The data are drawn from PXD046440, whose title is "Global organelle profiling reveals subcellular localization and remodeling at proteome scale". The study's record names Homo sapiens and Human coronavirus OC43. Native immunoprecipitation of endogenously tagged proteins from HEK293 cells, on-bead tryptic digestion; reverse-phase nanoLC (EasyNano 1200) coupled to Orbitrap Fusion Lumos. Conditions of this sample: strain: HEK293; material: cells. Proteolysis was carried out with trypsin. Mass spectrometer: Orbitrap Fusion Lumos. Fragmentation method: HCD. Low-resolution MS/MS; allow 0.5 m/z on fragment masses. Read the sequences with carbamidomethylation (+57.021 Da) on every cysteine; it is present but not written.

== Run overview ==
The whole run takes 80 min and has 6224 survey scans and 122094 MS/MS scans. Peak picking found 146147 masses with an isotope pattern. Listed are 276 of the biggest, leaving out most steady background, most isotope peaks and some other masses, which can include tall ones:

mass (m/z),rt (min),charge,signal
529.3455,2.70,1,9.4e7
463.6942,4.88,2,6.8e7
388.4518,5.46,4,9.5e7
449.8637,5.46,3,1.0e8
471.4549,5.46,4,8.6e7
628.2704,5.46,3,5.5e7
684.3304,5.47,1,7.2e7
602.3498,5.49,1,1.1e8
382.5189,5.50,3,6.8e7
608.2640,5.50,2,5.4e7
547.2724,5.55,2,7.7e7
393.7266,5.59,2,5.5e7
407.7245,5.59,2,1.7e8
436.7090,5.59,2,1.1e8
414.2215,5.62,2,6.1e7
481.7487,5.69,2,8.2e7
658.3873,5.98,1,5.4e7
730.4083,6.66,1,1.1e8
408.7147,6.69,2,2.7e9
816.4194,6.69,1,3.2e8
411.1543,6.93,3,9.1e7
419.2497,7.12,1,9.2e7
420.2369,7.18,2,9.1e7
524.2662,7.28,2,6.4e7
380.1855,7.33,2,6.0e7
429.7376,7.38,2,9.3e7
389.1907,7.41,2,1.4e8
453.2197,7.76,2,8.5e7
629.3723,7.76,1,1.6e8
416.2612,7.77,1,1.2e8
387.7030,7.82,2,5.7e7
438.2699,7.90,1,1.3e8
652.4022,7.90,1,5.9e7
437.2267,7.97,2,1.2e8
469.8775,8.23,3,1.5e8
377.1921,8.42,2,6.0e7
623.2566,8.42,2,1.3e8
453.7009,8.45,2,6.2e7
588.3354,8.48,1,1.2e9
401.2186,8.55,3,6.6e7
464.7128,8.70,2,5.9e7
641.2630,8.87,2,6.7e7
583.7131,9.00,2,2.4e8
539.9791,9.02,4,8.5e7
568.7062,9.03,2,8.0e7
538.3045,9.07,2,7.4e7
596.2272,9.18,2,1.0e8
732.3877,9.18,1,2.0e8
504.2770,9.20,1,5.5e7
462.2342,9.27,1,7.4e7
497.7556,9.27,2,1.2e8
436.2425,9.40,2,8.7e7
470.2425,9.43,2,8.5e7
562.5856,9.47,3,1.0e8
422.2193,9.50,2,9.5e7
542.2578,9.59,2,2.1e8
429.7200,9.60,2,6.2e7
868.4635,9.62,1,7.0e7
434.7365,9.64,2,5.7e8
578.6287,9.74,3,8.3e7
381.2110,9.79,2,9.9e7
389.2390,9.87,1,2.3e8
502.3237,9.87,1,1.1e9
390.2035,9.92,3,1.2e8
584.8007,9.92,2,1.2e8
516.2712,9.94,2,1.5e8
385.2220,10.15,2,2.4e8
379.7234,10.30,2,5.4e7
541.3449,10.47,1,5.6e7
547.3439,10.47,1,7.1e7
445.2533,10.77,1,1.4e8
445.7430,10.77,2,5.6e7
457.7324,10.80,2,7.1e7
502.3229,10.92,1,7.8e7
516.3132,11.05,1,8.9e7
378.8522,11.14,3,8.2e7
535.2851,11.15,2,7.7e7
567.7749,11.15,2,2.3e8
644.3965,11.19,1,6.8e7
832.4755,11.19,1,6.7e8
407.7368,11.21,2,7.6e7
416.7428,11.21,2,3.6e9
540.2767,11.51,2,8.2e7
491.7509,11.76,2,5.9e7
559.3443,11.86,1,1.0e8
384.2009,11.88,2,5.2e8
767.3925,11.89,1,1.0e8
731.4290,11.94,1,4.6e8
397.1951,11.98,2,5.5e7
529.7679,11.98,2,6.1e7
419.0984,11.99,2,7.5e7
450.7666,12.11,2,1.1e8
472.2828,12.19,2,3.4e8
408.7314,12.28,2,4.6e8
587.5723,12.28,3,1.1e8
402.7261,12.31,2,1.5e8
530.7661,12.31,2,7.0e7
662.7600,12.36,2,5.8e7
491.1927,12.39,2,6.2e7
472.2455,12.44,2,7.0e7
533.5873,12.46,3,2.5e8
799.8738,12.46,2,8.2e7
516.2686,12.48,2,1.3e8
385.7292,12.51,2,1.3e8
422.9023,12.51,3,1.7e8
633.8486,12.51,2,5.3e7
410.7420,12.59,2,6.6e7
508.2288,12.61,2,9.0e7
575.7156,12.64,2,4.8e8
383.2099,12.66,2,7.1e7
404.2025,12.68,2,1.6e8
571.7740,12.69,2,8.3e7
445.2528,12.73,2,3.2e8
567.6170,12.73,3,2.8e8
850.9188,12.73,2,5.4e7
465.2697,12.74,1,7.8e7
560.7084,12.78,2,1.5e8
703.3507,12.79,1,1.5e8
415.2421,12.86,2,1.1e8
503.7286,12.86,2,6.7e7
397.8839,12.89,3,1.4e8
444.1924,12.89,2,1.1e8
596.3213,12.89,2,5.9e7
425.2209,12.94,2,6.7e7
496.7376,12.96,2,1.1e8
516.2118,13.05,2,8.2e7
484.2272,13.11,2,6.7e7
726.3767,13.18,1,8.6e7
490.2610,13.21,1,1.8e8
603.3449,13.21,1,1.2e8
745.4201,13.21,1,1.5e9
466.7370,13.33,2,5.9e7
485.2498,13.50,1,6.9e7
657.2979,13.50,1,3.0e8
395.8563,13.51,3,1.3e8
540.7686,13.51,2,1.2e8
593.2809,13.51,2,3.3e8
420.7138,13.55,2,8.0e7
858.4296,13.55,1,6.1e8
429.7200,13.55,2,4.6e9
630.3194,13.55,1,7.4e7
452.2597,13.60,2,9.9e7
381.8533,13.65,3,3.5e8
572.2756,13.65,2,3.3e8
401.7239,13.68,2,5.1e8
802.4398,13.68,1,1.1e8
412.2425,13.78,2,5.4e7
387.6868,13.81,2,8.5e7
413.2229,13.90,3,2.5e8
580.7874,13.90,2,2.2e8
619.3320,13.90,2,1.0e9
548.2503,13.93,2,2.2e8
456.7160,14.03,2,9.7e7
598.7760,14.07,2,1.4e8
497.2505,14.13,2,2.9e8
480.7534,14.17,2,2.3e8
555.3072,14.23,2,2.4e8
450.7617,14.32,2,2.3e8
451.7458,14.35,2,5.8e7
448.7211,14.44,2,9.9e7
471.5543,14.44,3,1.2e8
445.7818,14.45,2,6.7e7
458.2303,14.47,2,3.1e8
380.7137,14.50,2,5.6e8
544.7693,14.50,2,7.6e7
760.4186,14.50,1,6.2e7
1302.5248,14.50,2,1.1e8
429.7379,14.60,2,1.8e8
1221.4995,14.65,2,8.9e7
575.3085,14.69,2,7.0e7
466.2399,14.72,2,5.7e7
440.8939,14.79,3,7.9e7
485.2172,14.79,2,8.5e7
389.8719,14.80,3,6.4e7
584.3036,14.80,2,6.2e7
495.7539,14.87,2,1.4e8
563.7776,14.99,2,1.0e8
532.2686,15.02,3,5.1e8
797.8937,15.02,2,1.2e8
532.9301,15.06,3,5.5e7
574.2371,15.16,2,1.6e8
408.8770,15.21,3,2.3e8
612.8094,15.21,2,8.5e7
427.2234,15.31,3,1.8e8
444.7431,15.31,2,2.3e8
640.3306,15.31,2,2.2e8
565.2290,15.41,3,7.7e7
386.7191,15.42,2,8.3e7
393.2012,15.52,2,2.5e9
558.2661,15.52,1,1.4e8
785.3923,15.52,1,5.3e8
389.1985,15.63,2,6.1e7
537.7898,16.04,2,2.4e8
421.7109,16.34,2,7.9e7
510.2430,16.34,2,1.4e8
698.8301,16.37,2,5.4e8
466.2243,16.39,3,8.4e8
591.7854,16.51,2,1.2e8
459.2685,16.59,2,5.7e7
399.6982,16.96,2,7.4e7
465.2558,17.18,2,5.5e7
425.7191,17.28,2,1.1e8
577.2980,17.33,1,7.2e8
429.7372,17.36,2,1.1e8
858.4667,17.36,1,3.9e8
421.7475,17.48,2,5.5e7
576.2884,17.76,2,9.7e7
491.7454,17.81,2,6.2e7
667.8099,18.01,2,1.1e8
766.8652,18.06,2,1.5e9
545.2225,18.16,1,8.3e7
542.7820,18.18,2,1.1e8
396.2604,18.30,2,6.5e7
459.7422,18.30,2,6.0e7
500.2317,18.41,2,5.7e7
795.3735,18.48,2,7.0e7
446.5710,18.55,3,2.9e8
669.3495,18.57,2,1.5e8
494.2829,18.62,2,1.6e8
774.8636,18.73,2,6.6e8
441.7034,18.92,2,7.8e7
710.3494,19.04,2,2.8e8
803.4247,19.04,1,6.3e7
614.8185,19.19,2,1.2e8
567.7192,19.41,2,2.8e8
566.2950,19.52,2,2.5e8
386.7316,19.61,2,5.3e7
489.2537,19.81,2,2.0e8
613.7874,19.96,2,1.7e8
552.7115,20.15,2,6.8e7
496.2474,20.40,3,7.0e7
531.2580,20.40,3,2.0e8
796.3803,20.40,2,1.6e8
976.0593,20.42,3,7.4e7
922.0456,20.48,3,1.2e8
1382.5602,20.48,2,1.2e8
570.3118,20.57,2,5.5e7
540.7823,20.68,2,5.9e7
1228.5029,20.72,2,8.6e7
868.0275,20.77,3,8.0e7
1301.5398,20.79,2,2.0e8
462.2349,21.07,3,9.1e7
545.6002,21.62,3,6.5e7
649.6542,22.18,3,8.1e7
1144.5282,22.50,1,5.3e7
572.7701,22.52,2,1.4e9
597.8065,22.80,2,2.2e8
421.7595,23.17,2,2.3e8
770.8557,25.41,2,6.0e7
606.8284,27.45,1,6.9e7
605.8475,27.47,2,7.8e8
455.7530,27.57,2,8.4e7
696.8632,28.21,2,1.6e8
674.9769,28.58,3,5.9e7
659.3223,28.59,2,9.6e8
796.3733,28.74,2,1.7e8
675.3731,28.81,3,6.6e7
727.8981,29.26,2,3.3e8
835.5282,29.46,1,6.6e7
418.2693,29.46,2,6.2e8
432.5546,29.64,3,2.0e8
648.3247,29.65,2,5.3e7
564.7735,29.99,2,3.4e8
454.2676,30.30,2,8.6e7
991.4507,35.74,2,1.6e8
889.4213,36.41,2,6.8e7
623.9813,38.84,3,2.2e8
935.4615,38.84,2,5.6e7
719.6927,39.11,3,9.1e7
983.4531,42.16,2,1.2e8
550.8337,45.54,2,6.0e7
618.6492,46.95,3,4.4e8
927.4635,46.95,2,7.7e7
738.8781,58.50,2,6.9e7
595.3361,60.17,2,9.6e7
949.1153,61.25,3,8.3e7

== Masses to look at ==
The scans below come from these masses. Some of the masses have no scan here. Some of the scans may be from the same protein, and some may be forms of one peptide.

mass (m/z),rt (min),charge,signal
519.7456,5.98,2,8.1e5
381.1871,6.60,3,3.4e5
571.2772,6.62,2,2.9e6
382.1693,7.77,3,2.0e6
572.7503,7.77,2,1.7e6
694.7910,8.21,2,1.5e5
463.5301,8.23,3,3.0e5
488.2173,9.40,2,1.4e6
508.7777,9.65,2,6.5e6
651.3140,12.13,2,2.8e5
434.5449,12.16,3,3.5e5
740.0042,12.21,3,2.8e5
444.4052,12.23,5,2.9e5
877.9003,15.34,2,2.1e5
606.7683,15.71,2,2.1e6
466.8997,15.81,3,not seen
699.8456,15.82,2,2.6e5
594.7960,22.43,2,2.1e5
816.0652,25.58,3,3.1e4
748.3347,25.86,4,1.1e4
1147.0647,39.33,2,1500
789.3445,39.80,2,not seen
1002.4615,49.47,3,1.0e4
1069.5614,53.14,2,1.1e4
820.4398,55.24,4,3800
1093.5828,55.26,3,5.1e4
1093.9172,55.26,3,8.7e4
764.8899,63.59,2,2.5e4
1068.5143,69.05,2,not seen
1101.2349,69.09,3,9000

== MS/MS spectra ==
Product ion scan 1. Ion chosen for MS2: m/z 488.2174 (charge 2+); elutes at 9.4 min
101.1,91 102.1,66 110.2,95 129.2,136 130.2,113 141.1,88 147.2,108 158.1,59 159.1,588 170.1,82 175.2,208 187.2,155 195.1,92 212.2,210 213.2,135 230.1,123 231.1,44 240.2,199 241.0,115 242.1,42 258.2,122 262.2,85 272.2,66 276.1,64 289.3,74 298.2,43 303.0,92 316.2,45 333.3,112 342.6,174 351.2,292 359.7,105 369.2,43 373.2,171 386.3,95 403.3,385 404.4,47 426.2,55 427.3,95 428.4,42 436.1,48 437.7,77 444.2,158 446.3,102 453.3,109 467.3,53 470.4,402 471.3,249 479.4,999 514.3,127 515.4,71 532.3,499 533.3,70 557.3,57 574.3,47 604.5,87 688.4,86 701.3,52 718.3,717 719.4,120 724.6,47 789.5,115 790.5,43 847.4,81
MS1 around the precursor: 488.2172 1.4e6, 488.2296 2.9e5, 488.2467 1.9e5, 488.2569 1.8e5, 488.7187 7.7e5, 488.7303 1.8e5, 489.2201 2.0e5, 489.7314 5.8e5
ID: QEWENNR (confidence 99%)
Protein: Carboxypeptidase D (CPD, O75976)
Fragment annotation: 101.1 a1, 158.1 y1-NH3, 159.1 immonium W, 175.2 y1, 230.1 a2, 240.2 b2-H2O, 258.2 b2, 272.2 y2-NH3, 289.3 y2, 386.3 y3-NH3, 403.3 y3, 404.4 y3+i, 426.2 b3-H2O, 427.3 b3-NH3, 444.2 b3, 479.4 precursor-H2O^2, 514.3 y4-H2O, 532.3 y4, 533.3 y4+i, 701.3 y5-NH3, 718.3 y5, 719.4 y5+i, 847.4 y6

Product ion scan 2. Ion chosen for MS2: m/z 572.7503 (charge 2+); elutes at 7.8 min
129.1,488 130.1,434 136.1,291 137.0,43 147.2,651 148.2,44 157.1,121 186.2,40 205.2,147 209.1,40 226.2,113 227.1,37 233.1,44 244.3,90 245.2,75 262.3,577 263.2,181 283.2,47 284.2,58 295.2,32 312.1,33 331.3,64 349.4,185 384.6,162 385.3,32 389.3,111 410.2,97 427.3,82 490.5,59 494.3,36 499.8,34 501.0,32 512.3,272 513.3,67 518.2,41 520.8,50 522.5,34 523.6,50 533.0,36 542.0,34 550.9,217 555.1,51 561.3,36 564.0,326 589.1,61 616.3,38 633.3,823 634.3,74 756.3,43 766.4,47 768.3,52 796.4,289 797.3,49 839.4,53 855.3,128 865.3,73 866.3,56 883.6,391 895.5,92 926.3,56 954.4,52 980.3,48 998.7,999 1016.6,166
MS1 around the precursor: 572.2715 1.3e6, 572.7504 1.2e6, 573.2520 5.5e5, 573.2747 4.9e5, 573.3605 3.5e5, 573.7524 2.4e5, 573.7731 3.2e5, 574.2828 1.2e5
ID: TMREDYSDK (confidence 99%)
Protein: Cyclin-dependent kinase 11B (CDK11B, P21127) (or a close relative)
Fragment annotation: 129.1 y1-H2O, 136.1 immonium Y, 147.2 y1, 205.2 a2, 233.1 b2, 244.3 y2-H2O, 262.3 y2, 331.3 y3-H2O, 349.4 y3, 389.3 b3, 494.3 y4-H2O, 512.3 y4, 513.3 y4+i, 518.2 b4, 522.5 y8^2, 564.0 precursor-H2O^2, 616.3 b5-NH3, 633.3 b5, 634.3 b5+i, 796.4 b6, 797.3 b6+i, 883.6 b7, 895.5 y7-NH3, 998.7 b8

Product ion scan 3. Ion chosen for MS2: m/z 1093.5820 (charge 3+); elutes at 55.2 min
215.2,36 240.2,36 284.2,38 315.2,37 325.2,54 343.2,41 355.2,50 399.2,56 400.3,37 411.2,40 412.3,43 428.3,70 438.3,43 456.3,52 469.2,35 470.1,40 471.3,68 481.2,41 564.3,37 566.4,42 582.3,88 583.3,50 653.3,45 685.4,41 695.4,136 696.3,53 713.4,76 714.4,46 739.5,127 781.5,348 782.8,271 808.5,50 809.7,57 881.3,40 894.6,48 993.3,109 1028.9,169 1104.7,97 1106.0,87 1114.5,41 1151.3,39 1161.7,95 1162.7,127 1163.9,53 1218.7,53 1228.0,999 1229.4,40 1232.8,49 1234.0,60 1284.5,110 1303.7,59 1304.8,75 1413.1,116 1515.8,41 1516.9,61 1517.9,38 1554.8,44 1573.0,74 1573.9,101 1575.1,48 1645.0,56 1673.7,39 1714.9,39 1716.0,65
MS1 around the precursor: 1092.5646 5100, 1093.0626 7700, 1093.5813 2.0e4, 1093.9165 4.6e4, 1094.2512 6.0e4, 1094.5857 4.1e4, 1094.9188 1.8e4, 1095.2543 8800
ID: LTAGLGSLIPEGDAGPDAAGPDAAGPLLPGRPQVK (confidence 90%)
Protein: Carboxypeptidase D (CPD, O75976)
Fragment annotation: 215.2 b2, 315.2 a4, 325.2 b4-H2O, 343.2 b4, 428.3 a5, 438.3 b5-H2O, 456.3 b5, 471.3 y4, 582.3 b7-H2O, 685.4 a8, 695.4 b8-H2O, 696.3 b8-H2O+i, 713.4 b8, 781.5 y7, 782.8 b17^2, 808.5 b9-H2O, 894.6 y8, 1104.7 y10, 1114.5 y24^2, 1161.7 y11, 1232.8 y12, 1303.7 y13, 1515.8 y15, 1554.8 y16-H2O, 1573.0 y16, 1714.9 y18

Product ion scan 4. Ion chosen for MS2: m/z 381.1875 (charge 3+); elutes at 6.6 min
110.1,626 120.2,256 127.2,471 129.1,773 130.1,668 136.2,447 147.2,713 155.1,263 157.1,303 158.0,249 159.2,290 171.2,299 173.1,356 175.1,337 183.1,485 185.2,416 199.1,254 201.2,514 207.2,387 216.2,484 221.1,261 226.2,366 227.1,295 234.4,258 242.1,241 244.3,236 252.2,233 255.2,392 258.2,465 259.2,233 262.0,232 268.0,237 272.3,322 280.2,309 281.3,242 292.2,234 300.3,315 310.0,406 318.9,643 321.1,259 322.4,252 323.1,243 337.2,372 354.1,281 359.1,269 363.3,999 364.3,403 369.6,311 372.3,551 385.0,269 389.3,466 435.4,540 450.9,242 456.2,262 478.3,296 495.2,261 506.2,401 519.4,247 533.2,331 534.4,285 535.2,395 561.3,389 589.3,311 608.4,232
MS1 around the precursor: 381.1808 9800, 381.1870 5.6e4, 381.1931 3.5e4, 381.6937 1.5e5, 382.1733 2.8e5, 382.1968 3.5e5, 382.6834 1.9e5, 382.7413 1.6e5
ID: DRYATTDTAK (confidence 98%)
Protein: CWF19-like protein 2 (CWF19L2, Q2TBE0)
Fragment annotation: 136.2 immonium Y, 147.2 y1, 268.0 y5^2, 318.9 y6^2 or y3, 354.1 y7^2, 506.2 b4, 535.2 y5

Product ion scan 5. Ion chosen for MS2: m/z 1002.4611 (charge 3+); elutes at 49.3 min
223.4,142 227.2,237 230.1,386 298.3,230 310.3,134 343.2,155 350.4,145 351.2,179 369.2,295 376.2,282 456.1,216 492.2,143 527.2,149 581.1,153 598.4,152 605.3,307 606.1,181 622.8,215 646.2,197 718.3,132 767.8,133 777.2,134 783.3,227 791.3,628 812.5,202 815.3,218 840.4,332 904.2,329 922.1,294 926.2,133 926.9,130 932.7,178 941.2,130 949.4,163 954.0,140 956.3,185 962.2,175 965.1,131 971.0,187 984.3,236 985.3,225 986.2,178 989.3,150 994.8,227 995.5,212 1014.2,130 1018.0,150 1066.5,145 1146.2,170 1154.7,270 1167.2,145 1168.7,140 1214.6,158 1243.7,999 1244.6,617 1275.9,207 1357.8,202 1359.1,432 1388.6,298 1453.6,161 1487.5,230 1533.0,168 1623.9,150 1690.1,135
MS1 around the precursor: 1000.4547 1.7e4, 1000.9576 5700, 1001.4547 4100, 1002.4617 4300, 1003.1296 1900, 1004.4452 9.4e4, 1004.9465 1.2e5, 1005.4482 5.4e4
ID: DNPEAAVHIFEGTHEN[Deamidated]PELIWNDNSR (confidence 65%); DNPEAAVHIFEGTHENPELIWNDNSR with an M+1 precursor (confidence 10%); anything else (confidence 25%)
Either deamidation, or the instrument picked a heavier isotope.
Protein: DnaJ homolog subfamily C member 13 (DNAJC13, O75165), if the peptide is right
Fragment annotation for the first candidate: 230.1 b2, 376.2 y3, 456.1 b4, 527.2 b5, 598.4 b6, 605.3 y5, 791.3 y6, 904.2 y7, 926.2 y24^3, 956.3 y16^2, 994.8 b18^2, 1243.7 y10, 1244.6 y10+i, 1275.9 y22^2, 1388.6 y24^2, 1487.5 y12

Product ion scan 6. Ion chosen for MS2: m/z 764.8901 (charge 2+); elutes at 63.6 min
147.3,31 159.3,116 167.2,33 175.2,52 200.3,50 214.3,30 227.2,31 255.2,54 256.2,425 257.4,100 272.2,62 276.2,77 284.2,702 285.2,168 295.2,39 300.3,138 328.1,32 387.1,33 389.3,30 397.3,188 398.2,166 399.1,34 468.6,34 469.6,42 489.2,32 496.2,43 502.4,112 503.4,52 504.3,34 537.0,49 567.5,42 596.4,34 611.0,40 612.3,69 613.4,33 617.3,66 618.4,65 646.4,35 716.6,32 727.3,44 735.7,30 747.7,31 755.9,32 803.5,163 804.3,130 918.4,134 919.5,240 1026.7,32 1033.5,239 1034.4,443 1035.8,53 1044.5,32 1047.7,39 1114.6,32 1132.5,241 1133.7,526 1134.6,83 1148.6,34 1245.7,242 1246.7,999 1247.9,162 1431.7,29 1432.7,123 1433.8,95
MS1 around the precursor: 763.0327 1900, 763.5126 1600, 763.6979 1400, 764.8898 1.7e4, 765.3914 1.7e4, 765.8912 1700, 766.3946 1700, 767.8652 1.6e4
ID: PWLVDDWDLITR (confidence 99%)
Protein: Mortality factor 4-like protein 1 (MORF4L1, Q9UBU8)
Fragment annotation: 159.3 immonium W, 175.2 y1, 256.2 a2, 276.2 y2, 284.2 b2, 389.3 y3, 397.3 b3, 496.2 b4, 502.4 y4, 716.6 y11^2, 803.5 y6, 918.4 y7, 1033.5 y8, 1114.6 y9-H2O, 1132.5 y9, 1245.7 y10, 1431.7 y11

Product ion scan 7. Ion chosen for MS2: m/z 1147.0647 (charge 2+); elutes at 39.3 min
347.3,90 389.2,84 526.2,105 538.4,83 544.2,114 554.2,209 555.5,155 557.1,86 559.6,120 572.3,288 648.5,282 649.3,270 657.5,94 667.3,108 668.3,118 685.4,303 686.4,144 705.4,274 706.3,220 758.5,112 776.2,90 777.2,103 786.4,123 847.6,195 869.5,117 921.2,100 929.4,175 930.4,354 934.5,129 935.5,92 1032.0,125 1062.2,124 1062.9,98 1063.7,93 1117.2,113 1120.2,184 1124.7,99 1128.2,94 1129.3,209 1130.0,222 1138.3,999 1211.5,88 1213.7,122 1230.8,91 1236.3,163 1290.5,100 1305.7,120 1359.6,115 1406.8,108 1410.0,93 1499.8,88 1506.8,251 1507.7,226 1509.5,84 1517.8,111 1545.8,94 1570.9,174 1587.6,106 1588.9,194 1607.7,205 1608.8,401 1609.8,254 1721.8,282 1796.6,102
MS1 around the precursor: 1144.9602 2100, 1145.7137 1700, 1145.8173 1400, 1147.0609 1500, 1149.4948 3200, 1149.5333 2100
ID: ETGFHLTTTNQ[Deamidated]GASAAGPGFSLK (confidence 65%); ETGFHLTTTN[Deamidated]QGASAAGPGFSLK (confidence 25%)
Positional isomers that this scan does not fully resolve.
Protein: Cyclin-dependent kinase 11B (CDK11B, P21127) (or a close relative)
Fragment annotation for the first candidate: 347.3 y3, 554.2 b5-H2O, 572.3 b5, 648.5 y6, 657.5 a6, 667.3 b6-H2O, 685.4 b6, 686.4 b6+i, 705.4 y7, 758.5 y8-H2O or a7, 786.4 b7, 847.6 y9, 869.5 b8-H2O, 930.4 y19^2, 934.5 y10, 935.5 y10+i, 1032.0 y21^2, 1138.3 precursor-H2O^2, 1213.7 b11-H2O, 1305.7 y14, 1359.6 b13, 1406.8 y15, 1499.8 b15-H2O, 1517.8 b15, 1570.9 b16-H2O, 1588.9 b16, 1608.8 y17, 1609.8 y17+i, 1721.8 y18

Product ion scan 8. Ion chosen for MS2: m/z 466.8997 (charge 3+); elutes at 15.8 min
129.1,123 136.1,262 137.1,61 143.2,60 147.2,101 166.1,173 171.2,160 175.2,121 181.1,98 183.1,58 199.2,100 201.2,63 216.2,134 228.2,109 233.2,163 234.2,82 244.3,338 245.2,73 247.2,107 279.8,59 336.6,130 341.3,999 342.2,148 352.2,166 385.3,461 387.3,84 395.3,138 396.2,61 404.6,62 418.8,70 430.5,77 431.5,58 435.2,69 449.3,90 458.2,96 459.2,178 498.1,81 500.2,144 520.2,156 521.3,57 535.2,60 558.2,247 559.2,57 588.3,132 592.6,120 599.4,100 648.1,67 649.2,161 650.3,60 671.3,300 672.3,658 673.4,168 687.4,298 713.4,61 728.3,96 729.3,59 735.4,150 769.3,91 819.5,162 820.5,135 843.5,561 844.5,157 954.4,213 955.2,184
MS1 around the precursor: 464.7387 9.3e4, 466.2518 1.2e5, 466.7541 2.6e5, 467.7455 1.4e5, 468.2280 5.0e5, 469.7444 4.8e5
ID: SQDEVLRDDPPK (confidence 99%)
Protein: CWF19-like protein 2 (CWF19L2, Q2TBE0)
Fragment annotation: 129.1 y1-H2O, 147.2 y1, 171.2 y3^2, 199.2 b2-NH3, 216.2 b2, 244.3 y2, 336.6 b6^2, 341.3 y3, 535.2 y9^2, 592.6 y10^2, 672.3 b6, 673.4 b6+i

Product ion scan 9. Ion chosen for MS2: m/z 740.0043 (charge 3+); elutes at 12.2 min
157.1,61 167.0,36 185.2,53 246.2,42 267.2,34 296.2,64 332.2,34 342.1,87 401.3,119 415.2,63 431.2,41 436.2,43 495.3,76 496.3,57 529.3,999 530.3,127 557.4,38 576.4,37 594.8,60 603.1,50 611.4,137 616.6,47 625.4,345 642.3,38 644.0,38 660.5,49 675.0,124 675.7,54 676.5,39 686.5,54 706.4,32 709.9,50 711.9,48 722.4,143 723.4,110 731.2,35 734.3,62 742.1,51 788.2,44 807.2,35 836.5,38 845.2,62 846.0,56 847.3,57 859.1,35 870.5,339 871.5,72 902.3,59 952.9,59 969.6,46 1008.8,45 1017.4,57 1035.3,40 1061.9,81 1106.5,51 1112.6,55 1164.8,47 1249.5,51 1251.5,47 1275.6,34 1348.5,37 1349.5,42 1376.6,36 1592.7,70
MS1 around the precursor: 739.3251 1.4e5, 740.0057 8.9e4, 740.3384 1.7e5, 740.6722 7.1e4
ID: PSETSTDEHQHVPEDPREK (confidence 99%)
Protein: CWF19-like protein 2 (CWF19L2, Q2TBE0)
Fragment annotation: 157.1 a2, 167.0 b2-H2O, 185.2 b2, 296.2 b3-H2O, 529.3 y4, 530.3 y4+i, 603.1 b6, 625.4 b11^2, 675.0 b12^2, 686.5 y11^2, 847.3 b8, 859.1 y14^2, 870.5 y7, 871.5 y7+i, 969.6 y8, 1017.4 y17^2, 1106.5 y9, 1112.6 b10, 1249.5 b11, 1348.5 b12

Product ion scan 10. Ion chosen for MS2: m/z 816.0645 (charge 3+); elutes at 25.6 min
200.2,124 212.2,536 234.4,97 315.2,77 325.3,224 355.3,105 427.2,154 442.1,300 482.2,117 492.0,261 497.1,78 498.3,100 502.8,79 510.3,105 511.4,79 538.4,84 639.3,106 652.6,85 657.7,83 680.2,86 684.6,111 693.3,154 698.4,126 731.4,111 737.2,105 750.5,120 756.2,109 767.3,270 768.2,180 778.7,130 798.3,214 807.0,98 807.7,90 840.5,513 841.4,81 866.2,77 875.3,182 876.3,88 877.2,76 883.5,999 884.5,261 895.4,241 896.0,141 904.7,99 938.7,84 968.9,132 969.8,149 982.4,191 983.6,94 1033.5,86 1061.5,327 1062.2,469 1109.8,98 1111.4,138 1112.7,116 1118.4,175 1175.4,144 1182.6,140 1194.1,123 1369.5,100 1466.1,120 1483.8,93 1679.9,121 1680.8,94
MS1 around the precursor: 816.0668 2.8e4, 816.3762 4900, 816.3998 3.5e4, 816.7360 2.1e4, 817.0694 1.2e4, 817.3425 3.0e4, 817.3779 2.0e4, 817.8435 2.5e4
ID: PNIGQEQPVDDAAEVPQREPEK (confidence 99%)
Protein: Protein OS-9 (OS9, Q13438)
Fragment annotation: 212.2 b2, 325.3 b3, 442.1 y7^2, 482.2 a5 or b9^2, 510.3 b5, 639.3 b6, 767.3 b7, 840.5 y15^2, 866.2 y7-NH3, 883.5 y7, 884.5 y7+i, 895.4 b17^2 or y16-H2O^2, 904.7 y16^2, 968.9 y17^2, 982.4 y8, 983.6 y8+i, 1033.5 y18^2, 1061.5 y19^2, 1111.4 y9, 1118.4 y20^2, 1182.6 y10, 1483.8 y13, 1679.9 y15, 1680.8 y15+i

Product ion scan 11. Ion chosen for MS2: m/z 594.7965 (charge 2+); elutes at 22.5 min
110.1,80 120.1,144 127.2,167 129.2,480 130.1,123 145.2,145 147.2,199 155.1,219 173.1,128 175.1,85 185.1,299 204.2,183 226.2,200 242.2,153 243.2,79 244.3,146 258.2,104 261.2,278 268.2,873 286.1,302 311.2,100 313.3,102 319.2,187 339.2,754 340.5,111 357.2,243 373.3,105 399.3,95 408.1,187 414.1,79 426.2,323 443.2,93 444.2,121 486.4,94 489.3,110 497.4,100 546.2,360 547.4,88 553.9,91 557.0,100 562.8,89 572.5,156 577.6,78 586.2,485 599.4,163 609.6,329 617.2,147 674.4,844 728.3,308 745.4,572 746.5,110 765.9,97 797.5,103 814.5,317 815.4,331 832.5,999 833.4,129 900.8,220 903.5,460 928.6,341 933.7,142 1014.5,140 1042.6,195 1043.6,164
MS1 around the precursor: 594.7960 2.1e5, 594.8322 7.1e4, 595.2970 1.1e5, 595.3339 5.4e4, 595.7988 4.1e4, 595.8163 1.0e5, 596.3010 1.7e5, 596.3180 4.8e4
ID: EKSGSQQAEPK (confidence 75%); KESGSQQAEPK (confidence 5%); anything else (confidence 20%)
Two adjacent residues could be the other way round.
Protein: StAR-related lipid transfer protein 8 (STARD8, Q92502), if the peptide is right
Fragment annotation for the first candidate: 129.2 y1-H2O, 147.2 y1, 226.2 y2-H2O, 244.3 y2, 258.2 b2, 373.3 y3, 414.1 y8-H2O^2, 444.2 y4, 489.3 b5, 572.5 y5, 586.2 precursor-H2O^2, 599.4 b6-H2O, 617.2 b6, 745.4 b7, 746.5 b7+i, 1042.6 b10, 1043.6 b10+i

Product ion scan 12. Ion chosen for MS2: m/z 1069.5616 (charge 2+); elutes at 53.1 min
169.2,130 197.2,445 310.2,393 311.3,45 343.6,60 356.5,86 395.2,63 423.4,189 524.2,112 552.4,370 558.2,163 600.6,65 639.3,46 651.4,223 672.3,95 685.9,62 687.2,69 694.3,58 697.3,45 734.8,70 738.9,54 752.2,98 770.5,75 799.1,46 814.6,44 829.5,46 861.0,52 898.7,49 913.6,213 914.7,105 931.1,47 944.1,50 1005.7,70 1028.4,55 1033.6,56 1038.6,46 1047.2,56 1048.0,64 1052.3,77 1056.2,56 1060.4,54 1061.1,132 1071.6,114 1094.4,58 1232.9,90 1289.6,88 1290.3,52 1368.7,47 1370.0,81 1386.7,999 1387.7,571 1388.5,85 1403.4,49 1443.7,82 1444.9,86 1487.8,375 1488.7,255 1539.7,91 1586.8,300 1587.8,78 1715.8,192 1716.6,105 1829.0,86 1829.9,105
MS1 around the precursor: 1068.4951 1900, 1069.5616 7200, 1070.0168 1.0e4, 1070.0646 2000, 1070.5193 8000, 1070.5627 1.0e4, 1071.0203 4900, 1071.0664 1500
ID: PVILEVTPGGFDQINPATNR (confidence 99%)
Protein: DnaJ homolog subfamily C member 13 (DNAJC13, O75165)
Fragment annotation: 169.2 a2, 197.2 b2, 310.2 b3, 395.2 a4, 423.4 b4, 524.2 a5, 552.4 b5, 558.2 y5, 651.4 b6, 672.3 y6, 913.6 y8, 914.7 y8+i, 1028.4 y9, 1289.6 y12, 1368.7 y13-H2O, 1386.7 y13, 1387.7 y13+i, 1487.8 y14, 1488.7 y14+i, 1586.8 y15, 1587.8 y15+i, 1715.8 y16, 1716.6 y16+i, 1829.0 y17, 1829.9 y17+i

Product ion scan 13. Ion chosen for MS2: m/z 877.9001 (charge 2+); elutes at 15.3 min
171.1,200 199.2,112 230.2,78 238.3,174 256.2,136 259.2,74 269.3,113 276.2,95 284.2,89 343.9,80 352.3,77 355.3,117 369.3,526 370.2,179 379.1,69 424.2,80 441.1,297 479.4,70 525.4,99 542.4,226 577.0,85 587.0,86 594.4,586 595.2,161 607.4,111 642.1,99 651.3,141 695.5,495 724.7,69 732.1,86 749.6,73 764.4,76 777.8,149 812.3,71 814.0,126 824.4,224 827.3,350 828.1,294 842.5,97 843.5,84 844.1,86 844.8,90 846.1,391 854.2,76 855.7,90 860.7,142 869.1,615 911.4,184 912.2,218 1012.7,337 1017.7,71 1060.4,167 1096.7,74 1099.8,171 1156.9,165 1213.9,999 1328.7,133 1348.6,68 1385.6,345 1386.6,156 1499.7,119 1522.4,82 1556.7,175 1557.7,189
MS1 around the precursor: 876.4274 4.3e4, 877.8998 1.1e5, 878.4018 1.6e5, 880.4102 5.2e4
ID: TPGNGDGGSTSETPQPPR (confidence 99%)
Protein: Mortality factor 4-like protein 1 (MORF4L1, Q9UBU8)
Fragment annotation: 171.1 a2, 199.2 b2, 238.3 b3-H2O, 256.2 b3, 369.3 y3, 479.4 y4-H2O, 525.4 b6-NH3, 542.4 b6, 594.4 y5, 595.2 y5+i, 607.4 y12^2, 695.5 y6, 824.4 y7, 827.3 y17^2 or b10-NH3, 869.1 precursor-H2O^2, 911.4 y8, 1012.7 y9, 1060.4 b12, 1099.8 y10, 1156.9 y11, 1213.9 y12, 1328.7 y13, 1385.6 y14, 1499.7 y15, 1556.7 y16, 1557.7 y16+i

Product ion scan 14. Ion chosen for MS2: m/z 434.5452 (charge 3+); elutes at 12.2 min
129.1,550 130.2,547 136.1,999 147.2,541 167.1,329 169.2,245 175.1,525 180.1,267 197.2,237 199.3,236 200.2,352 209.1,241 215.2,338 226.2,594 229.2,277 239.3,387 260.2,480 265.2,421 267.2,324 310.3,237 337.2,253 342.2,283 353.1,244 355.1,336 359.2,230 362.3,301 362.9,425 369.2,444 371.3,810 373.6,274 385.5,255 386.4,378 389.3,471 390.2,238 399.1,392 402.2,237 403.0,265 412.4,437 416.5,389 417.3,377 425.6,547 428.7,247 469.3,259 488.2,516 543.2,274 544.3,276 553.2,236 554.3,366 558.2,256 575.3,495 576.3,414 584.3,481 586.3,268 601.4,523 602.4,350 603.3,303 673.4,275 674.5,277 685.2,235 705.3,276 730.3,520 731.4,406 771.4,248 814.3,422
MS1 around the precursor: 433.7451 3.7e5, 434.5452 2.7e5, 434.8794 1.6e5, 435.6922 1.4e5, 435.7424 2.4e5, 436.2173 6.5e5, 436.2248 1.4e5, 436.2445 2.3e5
ID: KPENDDDVEIK (confidence 99%)
Protein: Zinc transporter ZIP6 (SLC39A6, Q13433)
Fragment annotation: 129.1 y1-H2O, 147.2 y1, 209.1 b2-NH3, 226.2 b2, 260.2 y2, 337.2 b3-H2O, 389.3 y3, 428.7 precursor-H2O^3, 469.3 b4, 584.3 b5, 586.3 y5-NH3, 814.3 b7

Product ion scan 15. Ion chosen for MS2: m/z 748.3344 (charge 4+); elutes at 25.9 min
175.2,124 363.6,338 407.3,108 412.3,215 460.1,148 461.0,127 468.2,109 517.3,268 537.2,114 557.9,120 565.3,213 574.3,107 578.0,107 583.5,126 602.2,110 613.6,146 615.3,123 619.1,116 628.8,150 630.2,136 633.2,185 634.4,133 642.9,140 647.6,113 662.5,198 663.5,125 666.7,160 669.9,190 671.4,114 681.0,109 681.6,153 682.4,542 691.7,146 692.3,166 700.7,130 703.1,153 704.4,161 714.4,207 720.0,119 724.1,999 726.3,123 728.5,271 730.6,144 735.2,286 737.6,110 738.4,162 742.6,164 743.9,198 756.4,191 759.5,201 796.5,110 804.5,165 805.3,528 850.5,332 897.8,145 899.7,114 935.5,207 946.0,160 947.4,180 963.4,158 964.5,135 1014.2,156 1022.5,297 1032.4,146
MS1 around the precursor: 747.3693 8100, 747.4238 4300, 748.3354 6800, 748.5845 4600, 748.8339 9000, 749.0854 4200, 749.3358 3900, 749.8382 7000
ID: TPEGRAS[Phospho]PAPGSGHPEGPGAHLDMNSLDR (confidence 55%); T[Phospho]PEGRASPAPGSGHPEGPGAHLDMNSLDR (confidence 35%)
Positional isomers that this scan does not fully resolve.
Protein: Mitochondrial import receptor subunit TOM70 (TOMM70, O94826)
Fragment annotation for the first candidate: 175.2 y1, 537.2 y15^3 or b16^3, 574.3 b13-H3PO4^2, 642.9 b14-H3PO4^2, 682.4 y20^3, 724.1 precursor-H3PO4^4, 735.2 y6, 805.3 y15^2 or b16^2, 850.5 y7, 947.4 b9, 963.4 y8, 1022.5 y20^2 or b22-H3PO4^2

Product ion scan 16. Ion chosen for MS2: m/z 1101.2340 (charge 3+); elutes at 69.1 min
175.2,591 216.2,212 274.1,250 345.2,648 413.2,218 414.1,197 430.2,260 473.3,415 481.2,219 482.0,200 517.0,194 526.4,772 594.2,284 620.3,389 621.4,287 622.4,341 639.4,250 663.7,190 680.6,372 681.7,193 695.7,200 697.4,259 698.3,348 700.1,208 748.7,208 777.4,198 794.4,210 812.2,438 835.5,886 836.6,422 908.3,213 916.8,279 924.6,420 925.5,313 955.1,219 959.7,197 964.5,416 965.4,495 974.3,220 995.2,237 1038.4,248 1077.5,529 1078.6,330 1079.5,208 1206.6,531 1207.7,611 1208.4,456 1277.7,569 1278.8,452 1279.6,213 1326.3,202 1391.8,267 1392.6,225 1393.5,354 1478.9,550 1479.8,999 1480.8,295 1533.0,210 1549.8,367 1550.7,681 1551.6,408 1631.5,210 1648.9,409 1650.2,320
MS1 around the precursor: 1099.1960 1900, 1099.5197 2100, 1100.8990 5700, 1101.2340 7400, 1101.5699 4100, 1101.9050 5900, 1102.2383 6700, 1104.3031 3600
ID: LINNAITALLSQEGDVVASNAELESQFQAVR with an M+1 precursor (confidence 30%); LINNAITALLSQEGDVVASN[Deamidated]AELESQFQAVR (confidence 15%); LINNAITALLSQ[Deamidated]EGDVVASNAELESQFQAVR (confidence 10%); anything else (confidence 45%)
Protein: DnaJ homolog subfamily C member 13 (DNAJC13, O75165), if the peptide is right
Fragment annotation for the first candidate: 175.2 y1, 274.1 y2, 345.2 y3, 473.3 y4, 526.4 b5, 620.3 y5, 639.4 b6, 777.4 b15^2, 794.4 b8-NH3, 835.5 y7, 836.6 y7+i, 924.6 b9, 925.5 b9+i, 964.5 y8, 1077.5 y9, 1078.6 y9+i, 1206.6 y10, 1277.7 y11, 1278.8 y11+i, 1391.8 y12, 1392.6 y12+i, 1478.9 b28^2 or y13, 1549.8 y14, 1648.9 y15

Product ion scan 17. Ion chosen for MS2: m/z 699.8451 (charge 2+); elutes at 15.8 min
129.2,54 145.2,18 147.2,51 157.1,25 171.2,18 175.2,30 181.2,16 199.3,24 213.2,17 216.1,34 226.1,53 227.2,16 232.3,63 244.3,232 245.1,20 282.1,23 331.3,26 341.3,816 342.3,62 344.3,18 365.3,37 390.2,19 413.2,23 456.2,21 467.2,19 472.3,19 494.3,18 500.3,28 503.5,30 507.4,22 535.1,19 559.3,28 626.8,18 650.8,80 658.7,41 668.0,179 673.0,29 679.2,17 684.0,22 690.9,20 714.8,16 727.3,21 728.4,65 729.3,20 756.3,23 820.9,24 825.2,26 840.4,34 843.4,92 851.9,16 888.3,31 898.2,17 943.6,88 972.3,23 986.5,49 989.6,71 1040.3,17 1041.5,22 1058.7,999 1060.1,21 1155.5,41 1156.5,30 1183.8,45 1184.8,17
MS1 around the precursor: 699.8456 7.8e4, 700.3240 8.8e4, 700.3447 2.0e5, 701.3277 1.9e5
Same neutral mass as scan 8, in a different charge state and at about the same time. Shared peaks include scan 8's b2, y1, y2 and y3.
ID: SQDEVLRDDPPK (confidence 99%)
Protein: CWF19-like protein 2 (CWF19L2, Q2TBE0)
Fragment annotation: 129.2 y1-H2O, 147.2 y1, 199.3 b2-NH3, 216.1 b2, 244.3 y2, 331.3 b3, 341.3 y3, 456.2 y4, 559.3 b5, 943.6 b8, 1041.5 b9-NH3, 1058.7 b9, 1155.5 b10, 1156.5 b10+i, 1183.8 y10, 1184.8 y10+i

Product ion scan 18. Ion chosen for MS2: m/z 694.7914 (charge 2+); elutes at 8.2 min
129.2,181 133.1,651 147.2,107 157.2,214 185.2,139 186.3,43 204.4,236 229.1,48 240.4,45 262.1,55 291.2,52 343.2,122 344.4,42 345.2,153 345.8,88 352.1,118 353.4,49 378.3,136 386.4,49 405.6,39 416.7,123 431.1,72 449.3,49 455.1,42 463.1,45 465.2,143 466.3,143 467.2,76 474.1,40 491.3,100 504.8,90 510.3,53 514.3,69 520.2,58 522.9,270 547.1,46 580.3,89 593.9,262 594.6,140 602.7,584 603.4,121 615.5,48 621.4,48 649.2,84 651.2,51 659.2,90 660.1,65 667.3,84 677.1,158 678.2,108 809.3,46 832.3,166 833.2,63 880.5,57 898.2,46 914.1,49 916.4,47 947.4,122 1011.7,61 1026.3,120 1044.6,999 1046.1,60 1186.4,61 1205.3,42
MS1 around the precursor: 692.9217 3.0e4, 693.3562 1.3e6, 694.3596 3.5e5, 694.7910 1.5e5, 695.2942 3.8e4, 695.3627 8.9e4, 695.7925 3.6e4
ID: ALCPDHDSDSSGK (confidence 99%)
Protein: Zinc transporter ZIP6 (SLC39A6, Q13433)
Fragment annotation: 129.2 y1-H2O, 147.2 y1, 157.2 a2, 185.2 b2, 204.4 y2, 291.2 y3, 345.2 b3, 378.3 y4, 416.7 y8^2, 522.9 y10^2, 580.3 y6, 602.7 y11^2, 809.3 b7, 832.3 y8, 833.2 y8+i, 947.4 y9, 1044.6 y10

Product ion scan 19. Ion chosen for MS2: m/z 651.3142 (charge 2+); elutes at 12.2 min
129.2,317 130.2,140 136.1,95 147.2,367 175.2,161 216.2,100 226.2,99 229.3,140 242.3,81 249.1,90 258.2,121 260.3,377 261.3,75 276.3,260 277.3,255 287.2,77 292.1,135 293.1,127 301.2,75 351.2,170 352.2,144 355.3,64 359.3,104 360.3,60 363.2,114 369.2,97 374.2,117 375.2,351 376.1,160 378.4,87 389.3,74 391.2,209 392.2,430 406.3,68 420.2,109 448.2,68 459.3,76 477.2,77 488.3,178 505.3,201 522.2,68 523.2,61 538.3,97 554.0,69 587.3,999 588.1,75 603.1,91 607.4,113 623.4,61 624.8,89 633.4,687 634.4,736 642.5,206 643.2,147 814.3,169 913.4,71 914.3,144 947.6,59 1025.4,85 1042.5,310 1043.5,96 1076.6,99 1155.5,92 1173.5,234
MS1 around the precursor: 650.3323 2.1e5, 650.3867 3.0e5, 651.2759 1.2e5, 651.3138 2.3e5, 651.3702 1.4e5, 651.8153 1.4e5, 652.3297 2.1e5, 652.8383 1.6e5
The same neutral mass as scan 14, at another charge and at about the same time. Recurring here: that scan's b2, b7, y1, y2 and y3.
ID: KPENDDDVEIK (confidence 99%)
Protein: Zinc transporter ZIP6 (SLC39A6, Q13433)
Fragment annotation: 129.2 y1-H2O, 147.2 y1, 226.2 b2, 242.3 y2-H2O, 260.3 y2, 355.3 b3, 389.3 y3, 488.3 y4, 587.3 y10^2, 642.5 precursor-H2O^2, 814.3 b7, 913.4 b8, 947.6 y8, 1025.4 b9-NH3, 1042.5 b9, 1043.5 b9+i, 1076.6 y9, 1155.5 b10, 1173.5 y10

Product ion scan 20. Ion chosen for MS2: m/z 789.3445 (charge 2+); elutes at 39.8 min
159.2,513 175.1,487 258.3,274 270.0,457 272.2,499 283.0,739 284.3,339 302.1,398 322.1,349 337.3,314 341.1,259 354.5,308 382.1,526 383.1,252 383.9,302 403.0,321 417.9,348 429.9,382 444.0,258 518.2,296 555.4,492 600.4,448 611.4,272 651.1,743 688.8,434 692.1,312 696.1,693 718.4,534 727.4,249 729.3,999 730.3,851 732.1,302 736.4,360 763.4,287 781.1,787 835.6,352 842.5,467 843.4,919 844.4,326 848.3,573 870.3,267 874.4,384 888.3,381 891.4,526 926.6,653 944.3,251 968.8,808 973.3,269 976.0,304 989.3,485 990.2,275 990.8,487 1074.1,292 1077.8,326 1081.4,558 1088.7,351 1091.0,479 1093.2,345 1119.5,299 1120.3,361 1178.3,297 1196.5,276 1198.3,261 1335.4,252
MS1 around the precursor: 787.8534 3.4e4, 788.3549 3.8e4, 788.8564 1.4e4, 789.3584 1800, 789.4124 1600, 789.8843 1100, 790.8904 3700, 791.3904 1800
ID: GEDTWM[Oxidation]LPDVNER (confidence 99%)
Protein: CWF19-like protein 2 (CWF19L2, Q2TBE0)
Fragment annotation: 159.2 immonium W, 175.1 y1, 302.1 b3, 403.0 b4, 417.9 y3, 729.3 y6, 736.4 b6, 842.5 y7, 989.3 y8, 990.2 y8+i

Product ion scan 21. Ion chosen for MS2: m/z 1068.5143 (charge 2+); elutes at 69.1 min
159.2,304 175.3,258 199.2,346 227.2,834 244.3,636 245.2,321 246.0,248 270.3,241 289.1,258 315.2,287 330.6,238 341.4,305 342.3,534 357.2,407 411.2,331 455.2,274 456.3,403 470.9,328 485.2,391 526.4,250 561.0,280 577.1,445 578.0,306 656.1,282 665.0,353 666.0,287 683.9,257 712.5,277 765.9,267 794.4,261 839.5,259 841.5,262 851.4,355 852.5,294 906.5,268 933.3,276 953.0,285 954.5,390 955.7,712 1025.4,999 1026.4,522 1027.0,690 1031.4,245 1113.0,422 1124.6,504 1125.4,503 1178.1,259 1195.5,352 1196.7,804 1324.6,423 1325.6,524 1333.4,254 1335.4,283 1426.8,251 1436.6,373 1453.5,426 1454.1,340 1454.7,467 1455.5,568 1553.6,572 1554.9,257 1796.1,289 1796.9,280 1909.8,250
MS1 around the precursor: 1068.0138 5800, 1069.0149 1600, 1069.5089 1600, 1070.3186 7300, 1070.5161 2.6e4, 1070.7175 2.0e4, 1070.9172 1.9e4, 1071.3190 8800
ID: ILLDQ[Deamidated]VEEAVADFDECIR (confidence 40%); ILLDQVEEAVADFDECIR with an M+1 precursor (confidence 35%); anything else (confidence 25%)
Either deamidation, or the instrument picked a heavier isotope.
Protein: Mitochondrial import receptor subunit TOM70 (TOMM70, O94826), if the peptide is right
Fragment annotation for the first candidate: 175.3 y1, 199.2 a2, 227.2 b2, 270.3 y2-H2O, 455.2 b4, 577.1 y4, 794.4 b7-H2O, 839.5 y6, 841.5 y14^2, 954.5 y7, 955.7 y16^2, 1025.4 y8, 1026.4 y8+i, 1124.6 y9, 1195.5 y10, 1324.6 y11, 1426.8 b13-H2O, 1453.5 y12, 1909.8 y16

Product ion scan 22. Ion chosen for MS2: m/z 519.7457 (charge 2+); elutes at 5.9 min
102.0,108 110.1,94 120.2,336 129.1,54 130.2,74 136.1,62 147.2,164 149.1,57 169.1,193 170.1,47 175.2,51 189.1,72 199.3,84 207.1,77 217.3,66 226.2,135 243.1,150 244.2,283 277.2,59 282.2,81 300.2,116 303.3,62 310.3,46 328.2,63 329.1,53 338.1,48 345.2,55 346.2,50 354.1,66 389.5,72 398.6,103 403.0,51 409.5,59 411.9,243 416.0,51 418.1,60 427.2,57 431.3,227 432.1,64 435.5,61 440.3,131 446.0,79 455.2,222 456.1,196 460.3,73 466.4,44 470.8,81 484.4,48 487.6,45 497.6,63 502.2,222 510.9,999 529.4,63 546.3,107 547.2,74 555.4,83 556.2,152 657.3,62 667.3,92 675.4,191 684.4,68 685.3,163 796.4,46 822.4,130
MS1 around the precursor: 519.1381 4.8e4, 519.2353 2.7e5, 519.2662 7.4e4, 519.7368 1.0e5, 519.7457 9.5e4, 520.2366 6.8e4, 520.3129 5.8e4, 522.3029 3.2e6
ID: ESFEDQRK (confidence 99%)
Protein: CWF19-like protein 2 (CWF19L2, Q2TBE0)
Fragment annotation: 102.0 a1, 120.2 immonium F, 129.1 y1-H2O, 130.2 y1-NH3, 147.2 y1, 189.1 a2, 303.3 y2, 411.9 y6^2, 431.3 y3, 455.2 y7^2, 510.9 precursor-H2O^2, 546.3 y4, 657.3 y5-H2O, 675.4 y5, 822.4 y6

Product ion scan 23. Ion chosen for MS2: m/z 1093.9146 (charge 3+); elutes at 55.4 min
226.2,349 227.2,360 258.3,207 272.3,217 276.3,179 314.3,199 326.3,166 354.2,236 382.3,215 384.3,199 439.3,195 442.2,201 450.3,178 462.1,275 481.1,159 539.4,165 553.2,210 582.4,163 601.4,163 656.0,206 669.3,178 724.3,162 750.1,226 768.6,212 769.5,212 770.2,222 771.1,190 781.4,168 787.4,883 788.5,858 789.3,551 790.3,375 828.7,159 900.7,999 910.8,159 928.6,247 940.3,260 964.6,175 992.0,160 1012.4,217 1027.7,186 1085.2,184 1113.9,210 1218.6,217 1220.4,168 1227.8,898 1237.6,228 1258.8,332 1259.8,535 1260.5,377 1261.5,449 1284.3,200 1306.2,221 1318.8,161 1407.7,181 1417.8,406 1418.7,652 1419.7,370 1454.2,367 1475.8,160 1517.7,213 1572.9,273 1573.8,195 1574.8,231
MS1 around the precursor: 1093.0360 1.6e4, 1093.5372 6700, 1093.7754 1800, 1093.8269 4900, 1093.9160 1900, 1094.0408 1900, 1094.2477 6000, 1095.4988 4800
ID: unknown

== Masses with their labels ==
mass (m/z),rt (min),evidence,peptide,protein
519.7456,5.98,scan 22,ESFEDQRK,CWF19L2
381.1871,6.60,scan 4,DRYATTDTAK,CWF19L2
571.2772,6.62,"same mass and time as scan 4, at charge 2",DRYATTDTAK,CWF19L2
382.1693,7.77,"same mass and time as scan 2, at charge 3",TMREDYSDK,CDK11B (or a close relative)
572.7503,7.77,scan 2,TMREDYSDK,CDK11B (or a close relative)
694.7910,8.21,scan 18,ALCPDHDSDSSGK,SLC39A6
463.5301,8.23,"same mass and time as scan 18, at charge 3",ALCPDHDSDSSGK,SLC39A6
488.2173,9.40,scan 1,QEWENNR,CPD
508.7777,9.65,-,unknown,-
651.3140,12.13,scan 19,KPENDDDVEIK,SLC39A6
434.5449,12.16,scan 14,KPENDDDVEIK,SLC39A6
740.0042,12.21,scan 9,PSETSTDEHQHVPEDPREK,CWF19L2
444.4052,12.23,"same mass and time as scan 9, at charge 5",PSETSTDEHQHVPEDPREK,CWF19L2
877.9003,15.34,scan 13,TPGNGDGGSTSETPQPPR,MORF4L1
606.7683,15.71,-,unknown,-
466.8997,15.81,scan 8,SQDEVLRDDPPK,CWF19L2
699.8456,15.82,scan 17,SQDEVLRDDPPK,CWF19L2
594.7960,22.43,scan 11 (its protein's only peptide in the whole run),EKSGSQQAEPK (uncertain),"STARD8, if the peptide is right (rests on one peptide)"
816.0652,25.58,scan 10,PNIGQEQPVDDAAEVPQREPEK,OS9
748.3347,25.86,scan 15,TPEGRAS[Phospho]PAPGSGHPEGPGAHLDMNSLDR (site uncertain),TOMM70
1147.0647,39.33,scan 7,ETGFHLTTTNQ[Deamidated]GASAAGPGFSLK (site uncertain),CDK11B (or a close relative)
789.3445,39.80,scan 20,GEDTWM[Oxidation]LPDVNER,CWF19L2
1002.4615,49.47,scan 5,DNPEAAVHIFEGTHEN[Deamidated]PELIWNDNSR (uncertain),"DNAJC13, if the peptide is right"
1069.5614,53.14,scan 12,PVILEVTPGGFDQINPATNR,DNAJC13
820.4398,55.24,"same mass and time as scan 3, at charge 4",LTAGLGSLIPEGDAGPDAAGPDAAGPLLPGRPQVK,CPD
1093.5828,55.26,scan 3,LTAGLGSLIPEGDAGPDAAGPDAAGPLLPGRPQVK,CPD
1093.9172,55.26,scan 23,unknown,-
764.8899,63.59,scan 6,PWLVDDWDLITR,MORF4L1
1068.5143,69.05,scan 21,ILLDQ[Deamidated]VEEAVADFDECIR (only a guess),"TOMM70, if the peptide is right"
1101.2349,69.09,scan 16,LINNAITALLSQEGDVVASNAELESQFQAVR with an M+1 precursor (only a guess),"DNAJC13, if the peptide is right"

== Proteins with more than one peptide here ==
- Scans 1 and 3: 2 peptides of Carboxypeptidase D (CPD, O75976). These scans cover residues 99-133 and 364-370 of its 1380 residues.
- Scans 2 and 7: 2 peptides of Cyclin-dependent kinase 11B (CDK11B, P21127). These scans cover residues 217-225 and 772-794 of its 795 residues. Each could also come from a close relative.
- Scans 4, 8, 9, 17, 20 and 22: 5 peptides of CWF19-like protein 2 (CWF19L2, Q2TBE0). These scans cover residues 54-66, 316-325, 435-465 and 867-874 of its 894 residues.
- Scans 6 and 13: 2 peptides of Mortality factor 4-like protein 1 (MORF4L1, Q9UBU8). These scans cover residues 156-173 and 205-216 of its 362 residues.
- Scans 14, 18 and 19: 2 peptides of Zinc transporter ZIP6 (SLC39A6, Q13433). These scans cover residues 144-156 and 457-467 of its 755 residues.